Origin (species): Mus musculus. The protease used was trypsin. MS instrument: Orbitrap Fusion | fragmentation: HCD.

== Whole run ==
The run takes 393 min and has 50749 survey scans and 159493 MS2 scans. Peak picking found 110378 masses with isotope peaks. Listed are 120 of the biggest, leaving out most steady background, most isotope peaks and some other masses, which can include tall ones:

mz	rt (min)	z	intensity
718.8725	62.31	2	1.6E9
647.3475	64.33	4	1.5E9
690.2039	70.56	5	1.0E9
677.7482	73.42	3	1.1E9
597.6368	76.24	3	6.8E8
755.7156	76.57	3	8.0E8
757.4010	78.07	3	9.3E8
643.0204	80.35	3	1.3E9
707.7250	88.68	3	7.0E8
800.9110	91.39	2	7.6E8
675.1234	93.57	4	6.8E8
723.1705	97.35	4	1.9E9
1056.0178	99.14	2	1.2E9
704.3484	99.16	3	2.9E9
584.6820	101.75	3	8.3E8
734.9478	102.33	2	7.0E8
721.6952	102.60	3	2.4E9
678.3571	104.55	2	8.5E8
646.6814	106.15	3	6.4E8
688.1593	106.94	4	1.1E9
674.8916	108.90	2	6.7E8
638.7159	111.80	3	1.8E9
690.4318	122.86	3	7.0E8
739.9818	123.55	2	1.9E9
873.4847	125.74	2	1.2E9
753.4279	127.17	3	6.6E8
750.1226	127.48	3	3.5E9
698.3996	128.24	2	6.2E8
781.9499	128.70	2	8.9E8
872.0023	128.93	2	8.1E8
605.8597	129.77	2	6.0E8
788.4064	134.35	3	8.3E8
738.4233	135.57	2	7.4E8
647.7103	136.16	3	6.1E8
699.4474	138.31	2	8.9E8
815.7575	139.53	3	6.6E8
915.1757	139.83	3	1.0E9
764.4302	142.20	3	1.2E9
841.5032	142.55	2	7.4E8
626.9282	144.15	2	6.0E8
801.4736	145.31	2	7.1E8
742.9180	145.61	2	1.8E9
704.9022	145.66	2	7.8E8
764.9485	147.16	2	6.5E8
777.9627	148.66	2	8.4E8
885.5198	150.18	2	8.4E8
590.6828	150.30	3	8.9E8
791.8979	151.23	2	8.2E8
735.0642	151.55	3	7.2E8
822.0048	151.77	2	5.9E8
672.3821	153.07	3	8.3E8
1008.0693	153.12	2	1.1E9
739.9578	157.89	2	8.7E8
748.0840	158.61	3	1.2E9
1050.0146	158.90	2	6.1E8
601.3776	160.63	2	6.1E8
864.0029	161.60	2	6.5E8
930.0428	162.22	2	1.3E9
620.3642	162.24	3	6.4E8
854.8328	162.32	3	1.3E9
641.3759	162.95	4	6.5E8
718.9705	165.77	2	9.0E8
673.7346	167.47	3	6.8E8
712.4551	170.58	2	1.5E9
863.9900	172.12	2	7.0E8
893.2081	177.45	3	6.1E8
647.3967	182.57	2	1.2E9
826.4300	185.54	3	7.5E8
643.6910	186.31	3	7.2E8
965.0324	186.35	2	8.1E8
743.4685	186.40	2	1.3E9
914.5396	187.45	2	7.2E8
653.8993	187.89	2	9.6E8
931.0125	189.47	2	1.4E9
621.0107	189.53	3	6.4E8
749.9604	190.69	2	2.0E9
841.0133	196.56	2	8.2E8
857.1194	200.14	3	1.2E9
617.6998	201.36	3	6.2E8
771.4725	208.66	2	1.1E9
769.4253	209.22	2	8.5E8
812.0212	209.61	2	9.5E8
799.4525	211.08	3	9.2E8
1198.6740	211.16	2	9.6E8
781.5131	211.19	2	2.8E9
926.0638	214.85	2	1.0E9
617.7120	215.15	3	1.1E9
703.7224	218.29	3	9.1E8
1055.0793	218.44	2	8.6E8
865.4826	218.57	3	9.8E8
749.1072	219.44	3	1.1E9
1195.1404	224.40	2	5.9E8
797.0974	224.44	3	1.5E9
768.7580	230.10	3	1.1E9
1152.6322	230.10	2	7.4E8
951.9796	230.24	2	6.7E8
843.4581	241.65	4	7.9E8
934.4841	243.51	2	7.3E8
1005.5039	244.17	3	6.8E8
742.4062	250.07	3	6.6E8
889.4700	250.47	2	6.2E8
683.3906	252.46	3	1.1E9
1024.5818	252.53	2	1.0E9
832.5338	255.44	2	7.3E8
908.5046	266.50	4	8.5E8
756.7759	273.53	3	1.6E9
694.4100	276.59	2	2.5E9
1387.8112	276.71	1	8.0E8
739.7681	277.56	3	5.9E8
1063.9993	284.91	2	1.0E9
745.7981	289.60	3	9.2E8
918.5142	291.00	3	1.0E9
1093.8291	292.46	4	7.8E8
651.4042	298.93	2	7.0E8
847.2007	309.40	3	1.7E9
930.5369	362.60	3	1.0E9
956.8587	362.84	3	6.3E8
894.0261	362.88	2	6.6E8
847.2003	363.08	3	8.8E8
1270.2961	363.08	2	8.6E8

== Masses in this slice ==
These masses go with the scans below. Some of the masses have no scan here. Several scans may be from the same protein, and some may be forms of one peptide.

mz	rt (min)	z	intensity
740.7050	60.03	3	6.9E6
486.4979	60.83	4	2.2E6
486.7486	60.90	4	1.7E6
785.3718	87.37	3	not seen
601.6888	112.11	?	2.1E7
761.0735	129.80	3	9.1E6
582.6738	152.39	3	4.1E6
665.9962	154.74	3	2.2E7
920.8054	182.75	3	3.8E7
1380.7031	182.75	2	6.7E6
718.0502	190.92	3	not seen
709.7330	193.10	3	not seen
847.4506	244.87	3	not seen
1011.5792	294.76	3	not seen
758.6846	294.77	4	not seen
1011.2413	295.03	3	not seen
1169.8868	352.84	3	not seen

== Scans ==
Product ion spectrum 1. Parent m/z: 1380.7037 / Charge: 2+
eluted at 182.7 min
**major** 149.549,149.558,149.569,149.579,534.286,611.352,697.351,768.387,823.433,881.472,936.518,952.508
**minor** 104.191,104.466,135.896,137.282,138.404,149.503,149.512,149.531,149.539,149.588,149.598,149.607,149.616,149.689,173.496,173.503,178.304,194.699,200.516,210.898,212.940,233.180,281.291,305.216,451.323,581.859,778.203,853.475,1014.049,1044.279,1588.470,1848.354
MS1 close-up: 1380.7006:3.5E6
Ions assigned: 451.323 = y1 | 611.352 = y2 | 823.433 = y4 | 936.518 = y5 | 534.286 = b3 | 697.351 = b4 | 768.387 = b5 | 881.472 = b6 | 952.508 = b7 | 853.475 = a6 | 305.216 = whole tag
Candidates, best first:
  [TMTpro]-GGDYALAPGSQTSDLSLPDC[Carbamidomethyl]K[TMTpro] (confidence 90%)
Protein: H-2 class I histocompatibility antigen, K-B alpha chain (H2-K1, P01901)

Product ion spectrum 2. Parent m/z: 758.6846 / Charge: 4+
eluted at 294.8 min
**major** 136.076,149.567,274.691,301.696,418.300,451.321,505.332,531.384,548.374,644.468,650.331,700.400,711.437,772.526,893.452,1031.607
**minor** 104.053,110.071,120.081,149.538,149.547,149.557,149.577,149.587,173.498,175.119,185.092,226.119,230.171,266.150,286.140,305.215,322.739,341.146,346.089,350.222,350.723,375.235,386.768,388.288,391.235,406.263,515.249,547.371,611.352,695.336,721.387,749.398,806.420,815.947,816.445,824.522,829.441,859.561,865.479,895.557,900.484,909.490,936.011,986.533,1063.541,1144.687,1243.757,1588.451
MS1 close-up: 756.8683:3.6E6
Ions assigned: 451.321 = y1 | 548.374 = y2 | 274.691 = y2^2+ | 711.437 = y3 | 824.522 = y4 | 418.300 = b1 | 531.384 = b2 | 644.468 = b3 | 772.526 = b4 | 859.561 = b5 | 1031.607 = b7 | 1144.687 = b8 | 1243.757 = b9 | 936.011 = y14-17^2+ | 286.140 = int N[Deamidated]GL | 515.249 = int PTSTQ | 120.081 = imm(F) | 136.076 = imm(Y) | 305.215 = whole tag
Candidates, best first:
  [TMTpro]-LIIQSN[Deamidated]GLVTTTPTSTQFLYPK[TMTpro] (confidence 98%)
Protein: Transcription factor JunD (Jund, P15066)

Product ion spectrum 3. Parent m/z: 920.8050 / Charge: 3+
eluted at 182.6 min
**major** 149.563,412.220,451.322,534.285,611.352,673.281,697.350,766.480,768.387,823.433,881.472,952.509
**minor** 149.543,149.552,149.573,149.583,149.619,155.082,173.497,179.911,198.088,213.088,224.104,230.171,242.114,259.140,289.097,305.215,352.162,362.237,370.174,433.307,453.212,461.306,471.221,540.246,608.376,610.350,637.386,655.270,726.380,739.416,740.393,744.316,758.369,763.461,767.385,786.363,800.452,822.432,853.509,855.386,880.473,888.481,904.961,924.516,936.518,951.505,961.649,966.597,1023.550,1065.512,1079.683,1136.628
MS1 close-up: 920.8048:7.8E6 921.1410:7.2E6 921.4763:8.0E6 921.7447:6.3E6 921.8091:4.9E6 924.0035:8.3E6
Same neutral mass as scan 1, in a different charge state and at about the same time. Recurring here: that scan's b4, b5, b6, b7, y1, y2, y4 and y5.
Ions assigned: 451.322 = y1 | 611.352 = y2 | 726.380 = y3 | 823.433 = y4 | 412.220 = y4^2+ | 936.518 = y5 | 1023.550 = y6 | 1136.628 = y7 | 904.961 = y14^2+ | 362.237 = b1 | 534.285 = b3 | 697.350 = b4 | 768.387 = b5 | 881.472 = b6 | 952.509 = b7 | 433.307 = y1-18 | 740.393 = a5 | 924.516 = a7 | 155.082 = int PG | 213.088 = int PD | 224.104 = int PGS-18 | 242.114 = int PGS | 370.174 = int PGSQ | 471.221 = int PGSQT | 305.215 = whole tag
Candidates, best first:
  [TMTpro]-GGDYALAPGSQTSDLSLPDC[Carbamidomethyl]K[TMTpro] (confidence 99%)
Protein: H-2 class I histocompatibility antigen, K-B alpha chain (H2-K1, P01901)

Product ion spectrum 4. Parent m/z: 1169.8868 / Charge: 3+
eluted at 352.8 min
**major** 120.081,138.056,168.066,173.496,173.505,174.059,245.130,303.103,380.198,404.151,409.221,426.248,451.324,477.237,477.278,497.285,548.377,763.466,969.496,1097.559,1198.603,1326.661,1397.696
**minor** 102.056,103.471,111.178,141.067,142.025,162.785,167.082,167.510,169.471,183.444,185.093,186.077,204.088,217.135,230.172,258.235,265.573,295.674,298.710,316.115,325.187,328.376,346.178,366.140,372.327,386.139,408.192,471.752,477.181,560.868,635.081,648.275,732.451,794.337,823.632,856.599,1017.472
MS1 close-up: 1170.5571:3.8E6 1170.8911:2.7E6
Ions assigned: 426.248 = y4 | 497.285 = y5 | 969.496 = y11 | 1097.559 = y13 | 1198.603 = y14 | 1326.661 = y16 | 1397.696 = y17 | 174.059 = b1 | 303.103 = b2 | 404.151 = b3 | 648.275 = b5 | 409.221 = y4-17 | 386.139 = b3-18 | 316.115 = int GEE | 346.178 = int TPF | 408.192 = int PFY | 102.056 = imm(E) | 120.081 = imm(F)
Candidates, best first:
  [Acetyl]-METPFYGEEALSGLAAGASSVAGATGAPGGGGFAPPGR (confidence 90%)
Protein: Transcription factor JunD (Jund, P15066)

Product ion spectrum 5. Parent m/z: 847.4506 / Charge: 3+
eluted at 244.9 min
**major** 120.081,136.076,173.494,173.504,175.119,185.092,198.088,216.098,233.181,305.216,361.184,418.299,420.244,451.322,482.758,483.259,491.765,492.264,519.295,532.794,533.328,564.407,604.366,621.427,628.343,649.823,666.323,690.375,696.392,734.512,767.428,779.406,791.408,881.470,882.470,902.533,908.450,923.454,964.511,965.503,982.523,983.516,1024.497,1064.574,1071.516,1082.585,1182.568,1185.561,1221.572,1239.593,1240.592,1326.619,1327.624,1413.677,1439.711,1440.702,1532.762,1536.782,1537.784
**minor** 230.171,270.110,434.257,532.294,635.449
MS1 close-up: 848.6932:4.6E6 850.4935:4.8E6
Ions assigned: 451.322 = y1 | 564.407 = y2 | 621.427 = y3 | 734.512 = y4 | 881.470 = y12^2+ | 666.323 = b4 | 779.406 = b5 | 908.450 = b6 | 1071.516 = b7 | 1185.561 = b8 | 1413.677 = b10 | 136.076 = imm(Y) | 305.216 = whole tag
Candidates, best first:
  [TMTpro]-GSC[Carbamidomethyl]GLEYNLDYTELGLK[TMTpro] (confidence 90%)
Protein: Store-operated calcium entry-associated regulatory factor (Saraf, Q8R3Q0)

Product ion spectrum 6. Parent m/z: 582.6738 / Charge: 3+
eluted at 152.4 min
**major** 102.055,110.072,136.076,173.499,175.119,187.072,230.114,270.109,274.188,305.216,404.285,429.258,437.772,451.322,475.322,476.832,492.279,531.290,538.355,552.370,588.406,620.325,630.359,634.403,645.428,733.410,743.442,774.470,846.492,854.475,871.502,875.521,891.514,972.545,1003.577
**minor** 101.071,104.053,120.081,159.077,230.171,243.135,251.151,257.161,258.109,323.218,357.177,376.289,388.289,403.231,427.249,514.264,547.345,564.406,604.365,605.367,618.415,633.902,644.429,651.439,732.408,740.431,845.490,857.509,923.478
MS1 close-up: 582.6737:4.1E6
Ions assigned: 175.119 = y1 | 274.188 = y2 | 403.231 = y3 | 531.290 = y4 | 630.359 = y5 | 743.442 = y6 | 871.502 = y7 | 972.545 = y8 | 404.285 = b1 | 475.322 = b2 | 588.406 = b3 | 645.428 = b4 | 774.470 = b5 | 875.521 = b6 | 1003.577 = b7 | 257.161 = y2-17 | 514.264 = y4-17 | 854.475 = y7-17 | 427.249 = y7-18^2+ | 857.509 = b6-18 | 376.289 = a1 | 159.077 = int GE-28 | 187.072 = int GE | 230.114 = int TQ | 258.109 = int QE | 357.177 = int VQE | 101.071 = imm(Q) | 102.055 = imm(E) | 305.216 = whole tag
Candidates, best first:
  [TMTpro]-VALGETQLVQEVR (confidence 99%)
Protein: Probable RNA-binding protein 19 (Rbm19, Q8R3C6)
Apparently also in the isolation window: [TMTpro]-EGEIIHLISK[TMTpro] (3+, m/z 583.03): 451.322 = y1 | 538.355 = y2 | 620.325 = b3 | 651.439 = y3 | 733.410 = b4 | 846.492 = b5

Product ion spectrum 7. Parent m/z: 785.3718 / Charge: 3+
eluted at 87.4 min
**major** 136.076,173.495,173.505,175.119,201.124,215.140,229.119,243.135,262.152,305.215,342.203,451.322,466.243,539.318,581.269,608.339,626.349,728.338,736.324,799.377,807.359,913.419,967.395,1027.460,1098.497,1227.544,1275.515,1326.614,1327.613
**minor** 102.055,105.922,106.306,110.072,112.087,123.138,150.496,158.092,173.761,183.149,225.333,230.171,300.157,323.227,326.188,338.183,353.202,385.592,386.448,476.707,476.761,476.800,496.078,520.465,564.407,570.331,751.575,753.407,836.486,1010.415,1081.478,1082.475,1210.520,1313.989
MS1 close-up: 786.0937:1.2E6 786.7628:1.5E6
Ions assigned: 175.119 = y1 | 262.152 = y2 | 736.324 = y7 | 807.359 = y8 | 967.395 = y9 | 539.318 = b2 | 626.349 = b3 | 836.486 = b5 | 158.092 = y1-17 | 608.339 = b3-18 | 112.087 = imm(R-17) | 136.076 = imm(Y) | 305.215 = whole tag
Candidates, best first:
  [TMTpro]-AYSPLGGGAGSYC[Carbamidomethyl]ASSNADSR isolated at M+2 (confidence 90%)
Protein: Store-operated calcium entry-associated regulatory factor (Saraf, Q8R3Q0)

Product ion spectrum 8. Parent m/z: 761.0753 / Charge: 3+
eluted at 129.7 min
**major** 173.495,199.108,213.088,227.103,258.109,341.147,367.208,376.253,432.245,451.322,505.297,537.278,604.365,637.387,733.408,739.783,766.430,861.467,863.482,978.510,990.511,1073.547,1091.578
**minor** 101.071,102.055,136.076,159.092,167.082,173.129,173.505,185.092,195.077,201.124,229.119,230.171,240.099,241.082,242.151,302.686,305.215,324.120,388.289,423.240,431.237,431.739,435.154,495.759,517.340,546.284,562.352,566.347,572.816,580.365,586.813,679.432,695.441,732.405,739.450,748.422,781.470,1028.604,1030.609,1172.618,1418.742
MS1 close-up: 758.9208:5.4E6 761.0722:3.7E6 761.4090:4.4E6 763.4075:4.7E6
Ions assigned: 451.322 = y1 | 580.365 = y2 | 637.387 = y3 | 766.430 = y4 | 863.482 = y5 | 432.245 = y5^2+ | 978.510 = y6 | 376.253 = b1 | 505.297 = b2 | 604.365 = b3 | 733.408 = b4 | 861.467 = b5 | 990.511 = b6 | 1418.742 = b10 | 562.352 = y2-18 | 748.422 = y4-18 | 423.240 = y5-18^2+ | 1073.547 = b7-18 | 1172.618 = b8-18 | 173.129 = int TV-28 | 185.092 = int DP-28 | 199.108 = int PE-28 | 201.124 = int TV | 213.088 = int DP | 227.103 = int PE | 229.119 = int EV | 240.099 = int EQ-18 | 258.109 = int EQ | 101.071 = imm(Q) | 102.055 = imm(E) | 305.215 = whole tag
Candidates, best first:
  [TMTpro]-AEVEQETVLDPEGEK[TMTpro] (confidence 99%)
Protein: Probable RNA-binding protein 19 (Rbm19, Q8R3C6)

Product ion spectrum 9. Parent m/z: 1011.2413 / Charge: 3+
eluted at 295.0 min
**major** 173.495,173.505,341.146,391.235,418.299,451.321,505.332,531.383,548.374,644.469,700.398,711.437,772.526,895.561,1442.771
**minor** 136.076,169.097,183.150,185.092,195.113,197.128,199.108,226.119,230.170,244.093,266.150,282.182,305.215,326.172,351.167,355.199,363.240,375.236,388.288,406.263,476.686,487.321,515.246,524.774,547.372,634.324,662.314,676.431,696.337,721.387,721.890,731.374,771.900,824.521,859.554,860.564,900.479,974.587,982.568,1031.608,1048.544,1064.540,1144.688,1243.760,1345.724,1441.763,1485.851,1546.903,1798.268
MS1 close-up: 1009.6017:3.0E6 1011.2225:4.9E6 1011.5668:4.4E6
The same neutral mass as scan 2, in a different charge state and at about the same time. Recurring here: scan 2's b5, b7, b8, b9, y1, y2, y3 and y4.
Ions assigned: 451.321 = y1 | 548.374 = y2 | 711.437 = y3 | 824.521 = y4 | 418.299 = b1 | 531.383 = b2 | 644.469 = b3 | 772.526 = b4 | 859.554 = b5 | 974.587 = b6 | 1031.608 = b7 | 1144.688 = b8 | 1243.760 = b9 | 1546.903 = b12 | 515.246 = int PTSTQ | 662.314 = int PTSTQF | 136.076 = imm(Y) | 305.215 = whole tag | 860.564 = b5 13C
Candidates, best first:
  [TMTpro]-LIIQSN[Deamidated]GLVTTTPTSTQFLYPK[TMTpro] (confidence 99%)
Protein: Transcription factor JunD (Jund, P15066)

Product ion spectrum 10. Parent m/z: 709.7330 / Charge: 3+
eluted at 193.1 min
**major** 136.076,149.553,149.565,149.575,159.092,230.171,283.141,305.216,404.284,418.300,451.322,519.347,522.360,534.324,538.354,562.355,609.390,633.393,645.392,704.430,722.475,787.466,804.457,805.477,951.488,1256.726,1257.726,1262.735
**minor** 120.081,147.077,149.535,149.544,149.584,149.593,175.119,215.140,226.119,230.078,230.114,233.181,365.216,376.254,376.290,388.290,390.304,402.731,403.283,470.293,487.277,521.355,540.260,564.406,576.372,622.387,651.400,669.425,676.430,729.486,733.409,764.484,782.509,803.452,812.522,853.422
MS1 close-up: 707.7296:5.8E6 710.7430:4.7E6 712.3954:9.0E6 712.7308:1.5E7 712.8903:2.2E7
Ions assigned: 451.322 = y1 | 522.360 = y2 | 651.400 = y3 | 764.484 = y4 | 534.324 = b2 | 633.393 = b3 | 704.430 = b4 | 805.477 = b5 | 787.466 = b5-18 | 676.430 = a4 | 159.092 = imm(W) | 305.216 = whole tag
Candidates, best first:
  [TMTpro]-TQVATWANDALEAK[TMTpro] isolated at M+1 (confidence 98%)
Protein: Probable RNA-binding protein 19 (Rbm19, Q8R3C6)

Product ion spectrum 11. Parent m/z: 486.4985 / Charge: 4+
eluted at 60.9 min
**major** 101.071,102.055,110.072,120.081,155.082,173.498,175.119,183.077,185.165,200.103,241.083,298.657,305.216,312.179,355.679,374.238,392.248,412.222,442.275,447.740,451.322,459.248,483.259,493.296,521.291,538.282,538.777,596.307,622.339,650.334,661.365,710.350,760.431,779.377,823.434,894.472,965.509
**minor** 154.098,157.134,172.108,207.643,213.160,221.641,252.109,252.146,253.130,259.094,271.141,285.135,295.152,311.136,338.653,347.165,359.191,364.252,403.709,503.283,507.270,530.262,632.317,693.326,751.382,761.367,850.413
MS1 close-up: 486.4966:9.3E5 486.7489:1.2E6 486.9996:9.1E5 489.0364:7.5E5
Ions assigned: 175.119 = y1 | 312.179 = y2 | 459.248 = y3 | 596.307 = y4 | 298.657 = y4^2+ | 710.350 = y5 | 355.679 = y5^2+ | 823.434 = y6 | 412.222 = y6^2+ | 894.472 = y7 | 447.740 = y7^2+ | 965.509 = y8 | 483.259 = y8^2+ | 392.248 = b1 | 521.291 = b2 | 650.334 = b3 | 779.377 = b4 | 850.413 = b5 | 295.152 = y2-17 | 693.326 = y5-17 | 347.165 = y5-17^2+ | 403.709 = y6-17^2+ | 538.777 = y9-17^2+ | 503.283 = b2-18 | 632.317 = b3-18 | 761.367 = b4-18 | 364.252 = a1 | 493.296 = a2 | 622.339 = a3 | 751.382 = a4 | 172.108 = int AQ-28 | 200.103 = int AQ | 241.083 = int EE-18 | 252.109 = int NH | 259.094 = int EE | 271.141 = int AQA | 285.135 = int HF | 101.071 = imm(Q) | 102.055 = imm(E) | 110.072 = imm(H) | 120.081 = imm(F) | 305.216 = whole tag
Candidates, best first:
  [TMTpro]-SEEEAQAALNHFHR (confidence 99%)
Protein: Probable RNA-binding protein 19 (Rbm19, Q8R3C6)

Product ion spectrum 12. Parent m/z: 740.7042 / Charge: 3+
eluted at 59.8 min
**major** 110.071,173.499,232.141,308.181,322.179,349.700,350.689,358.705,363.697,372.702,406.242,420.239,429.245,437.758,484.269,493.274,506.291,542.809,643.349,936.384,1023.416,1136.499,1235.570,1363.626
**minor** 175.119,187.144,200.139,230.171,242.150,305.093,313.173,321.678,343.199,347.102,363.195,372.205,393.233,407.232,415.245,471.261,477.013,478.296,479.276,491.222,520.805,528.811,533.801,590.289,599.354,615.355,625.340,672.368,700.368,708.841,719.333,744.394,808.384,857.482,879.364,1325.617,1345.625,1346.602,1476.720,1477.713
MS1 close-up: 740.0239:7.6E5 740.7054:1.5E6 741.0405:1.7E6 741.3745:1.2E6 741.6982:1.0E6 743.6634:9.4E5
Ions assigned: 175.119 = y1 | 232.141 = y2 | 491.222 = y5 | 590.289 = y6 | 719.333 = y7 | 879.364 = y8 | 936.384 = y9 | 1023.416 = y10 | 1136.499 = y11 | 1235.570 = y12 | 1363.626 = y13 | 1476.720 = y14 | 506.291 = b3 | 643.349 = b4 | 322.179 = b4^2+ | 744.394 = b5 | 372.702 = b5^2+ | 857.482 = b6 | 429.245 = b6^2+ | 493.274 = b7^2+ | 542.809 = b8^2+ | 599.354 = b9^2+ | 1345.625 = y13-18 | 1346.602 = y13-17 | 625.340 = b4-18 | 313.173 = b4-18^2+ | 363.697 = b5-18^2+ | 420.239 = b6-18^2+ | 484.269 = b7-18^2+ | 533.801 = b8-18^2+ | 478.296 = a3 | 615.355 = a4 | 242.150 = int IQ | 305.093 = int SGC[Carbamidomethyl] | 343.199 = int TIQ | 347.102 = int GC[Carbamidomethyl]E | 110.071 = imm(H) | 1477.713 = y14 13C
Candidates, best first:
  [TMTpro]-GGSHTIQVISGC[Carbamidomethyl]EVGSDGR (confidence 99%)
Protein: H-2 class I histocompatibility antigen, K-B alpha chain (H2-K1, P01901)

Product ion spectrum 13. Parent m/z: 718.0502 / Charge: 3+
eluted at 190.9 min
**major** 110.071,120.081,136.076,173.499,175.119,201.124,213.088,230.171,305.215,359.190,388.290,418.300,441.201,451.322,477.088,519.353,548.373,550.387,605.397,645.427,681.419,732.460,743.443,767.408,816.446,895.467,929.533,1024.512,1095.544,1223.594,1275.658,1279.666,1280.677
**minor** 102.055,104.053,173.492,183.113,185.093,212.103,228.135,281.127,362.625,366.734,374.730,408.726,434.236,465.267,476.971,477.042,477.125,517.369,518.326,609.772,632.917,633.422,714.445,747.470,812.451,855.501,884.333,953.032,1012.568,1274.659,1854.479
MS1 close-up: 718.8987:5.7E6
Ions assigned: 175.119 = y1 | 434.236 = y4 | 767.408 = y7 | 895.467 = y8 | 1024.512 = y9 | 1095.544 = y10 | 1223.594 = y11 | 816.446 = b5 | 929.533 = b6 | 102.055 = imm(E) | 136.076 = imm(Y) | 305.215 = whole tag
Candidates, best first:
  [TMTpro]-GPEEVLQAEQGYLASTR (confidence 90%)
Protein: 18S rRNA aminocarboxypropyltransferase (Tsr3, Q5HZH2)

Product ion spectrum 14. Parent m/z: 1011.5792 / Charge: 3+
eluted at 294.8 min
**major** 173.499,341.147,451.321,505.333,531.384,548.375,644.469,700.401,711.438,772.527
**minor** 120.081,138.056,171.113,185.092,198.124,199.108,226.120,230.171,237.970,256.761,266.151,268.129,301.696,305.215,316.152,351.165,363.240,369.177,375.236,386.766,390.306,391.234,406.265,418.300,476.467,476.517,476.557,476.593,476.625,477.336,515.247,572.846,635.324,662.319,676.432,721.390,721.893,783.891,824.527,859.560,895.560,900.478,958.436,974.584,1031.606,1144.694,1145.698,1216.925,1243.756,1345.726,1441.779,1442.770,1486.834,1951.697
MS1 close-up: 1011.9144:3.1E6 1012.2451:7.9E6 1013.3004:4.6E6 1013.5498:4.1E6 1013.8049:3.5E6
Ions assigned: 451.321 = y1 | 548.375 = y2 | 711.438 = y3 | 824.527 = y4 | 418.300 = b1 | 531.384 = b2 | 644.469 = b3 | 772.527 = b4 | 859.560 = b5 | 974.584 = b6 | 1031.606 = b7 | 1144.694 = b8 | 1243.756 = b9 | 390.306 = a1 | 515.247 = int PTSTQ | 662.319 = int PTSTQF | 120.081 = imm(F) | 305.215 = whole tag | 1145.698 = b8 13C
Candidates, best first:
  [TMTpro]-LIIQSN[Deamidated]GLVTTTPTSTQFLYPK[TMTpro] isolated at M+1 (confidence 90%)
Protein: Transcription factor JunD (Jund, P15066)

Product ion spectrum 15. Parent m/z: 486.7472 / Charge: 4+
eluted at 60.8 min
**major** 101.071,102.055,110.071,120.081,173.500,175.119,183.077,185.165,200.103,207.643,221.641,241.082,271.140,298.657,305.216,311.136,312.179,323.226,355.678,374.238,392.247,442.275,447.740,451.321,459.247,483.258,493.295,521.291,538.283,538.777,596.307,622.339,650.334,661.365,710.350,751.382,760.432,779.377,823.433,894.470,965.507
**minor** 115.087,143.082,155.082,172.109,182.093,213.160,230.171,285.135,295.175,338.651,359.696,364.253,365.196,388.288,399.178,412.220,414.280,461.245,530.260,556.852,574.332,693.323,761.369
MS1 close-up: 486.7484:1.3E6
Ions assigned: 175.119 = y1 | 312.179 = y2 | 459.247 = y3 | 596.307 = y4 | 298.657 = y4^2+ | 710.350 = y5 | 355.678 = y5^2+ | 823.433 = y6 | 412.220 = y6^2+ | 894.470 = y7 | 447.740 = y7^2+ | 965.507 = y8 | 483.258 = y8^2+ | 365.196 = y9^3+ | 392.247 = b1 | 521.291 = b2 | 650.334 = b3 | 779.377 = b4 | 693.323 = y5-17 | 538.777 = y9-17^2+ | 761.369 = b4-18 | 364.253 = a1 | 493.295 = a2 | 622.339 = a3 | 751.382 = a4 | 115.087 = int AA-28 | 143.082 = int AA | 172.109 = int AQ-28 | 200.103 = int AQ | 271.140 = int AQA | 285.135 = int HF | 399.178 = int NHF | 101.071 = imm(Q) | 102.055 = imm(E) | 110.071 = imm(H) | 120.081 = imm(F) | 305.216 = whole tag
Candidates, best first:
  [TMTpro]-SEEEAQAALNHFHR isolated at M+1 (confidence 98%)
Protein: Probable RNA-binding protein 19 (Rbm19, Q8R3C6)

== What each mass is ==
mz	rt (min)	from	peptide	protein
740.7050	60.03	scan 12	[TMTpro]-GGSHTIQVISGC[Carbamidomethyl]EVGSDGR	H2-K1
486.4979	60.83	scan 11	[TMTpro]-SEEEAQAALNHFHR	Rbm19
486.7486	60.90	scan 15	[TMTpro]-SEEEAQAALNHFHR isolated at M+1	Rbm19
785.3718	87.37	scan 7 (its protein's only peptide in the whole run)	[TMTpro]-AYSPLGGGAGSYC[Carbamidomethyl]ASSNADSR isolated at M+2	Saraf (rests on one peptide)
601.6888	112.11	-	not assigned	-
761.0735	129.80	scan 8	[TMTpro]-AEVEQETVLDPEGEK[TMTpro]	Rbm19
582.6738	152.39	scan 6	[TMTpro]-VALGETQLVQEVR	Rbm19
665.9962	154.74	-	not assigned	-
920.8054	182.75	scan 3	[TMTpro]-GGDYALAPGSQTSDLSLPDC[Carbamidomethyl]K[TMTpro]	H2-K1
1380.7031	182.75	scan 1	[TMTpro]-GGDYALAPGSQTSDLSLPDC[Carbamidomethyl]K[TMTpro]	H2-K1
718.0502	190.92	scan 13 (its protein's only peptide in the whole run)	[TMTpro]-GPEEVLQAEQGYLASTR	Tsr3 (rests on one peptide)
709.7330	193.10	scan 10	[TMTpro]-TQVATWANDALEAK[TMTpro] isolated at M+1	Rbm19
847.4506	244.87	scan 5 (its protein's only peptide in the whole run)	[TMTpro]-GSC[Carbamidomethyl]GLEYNLDYTELGLK[TMTpro]	Saraf (rests on one peptide)
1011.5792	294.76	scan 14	[TMTpro]-LIIQSN[Deamidated]GLVTTTPTSTQFLYPK[TMTpro] isolated at M+1	Jund
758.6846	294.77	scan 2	[TMTpro]-LIIQSN[Deamidated]GLVTTTPTSTQFLYPK[TMTpro]	Jund
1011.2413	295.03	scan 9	[TMTpro]-LIIQSN[Deamidated]GLVTTTPTSTQFLYPK[TMTpro]	Jund
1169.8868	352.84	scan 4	[Acetyl]-METPFYGEEALSGLAAGASSVAGATGAPGGGGFAPPGR	Jund

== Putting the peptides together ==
- Scans 1, 3 and 12: 2 peptides of H-2 class I histocompatibility antigen, K-B alpha chain (H2-K1, P01901). These scans cover residues 111-129 and 339-359 of its 369 residues.
- Scans 2, 4, 9 and 14: 2 peptides of Transcription factor JunD (Jund, P15066). These scans cover residues 1-38 and 106-127 of its 341 residues.
- Scans 5 and 7: 2 peptides of Store-operated calcium entry-associated regulatory factor (Saraf, Q8R3Q0). These scans cover residues 129-145 and 301-321 of its 334 residues.
- Scans 6, 8, 10, 11 and 15: 4 peptides of Probable RNA-binding protein 19 (Rbm19, Q8R3C6). These scans cover residues 51-64, 143-156, 549-561 and 677-691 of its 952 residues.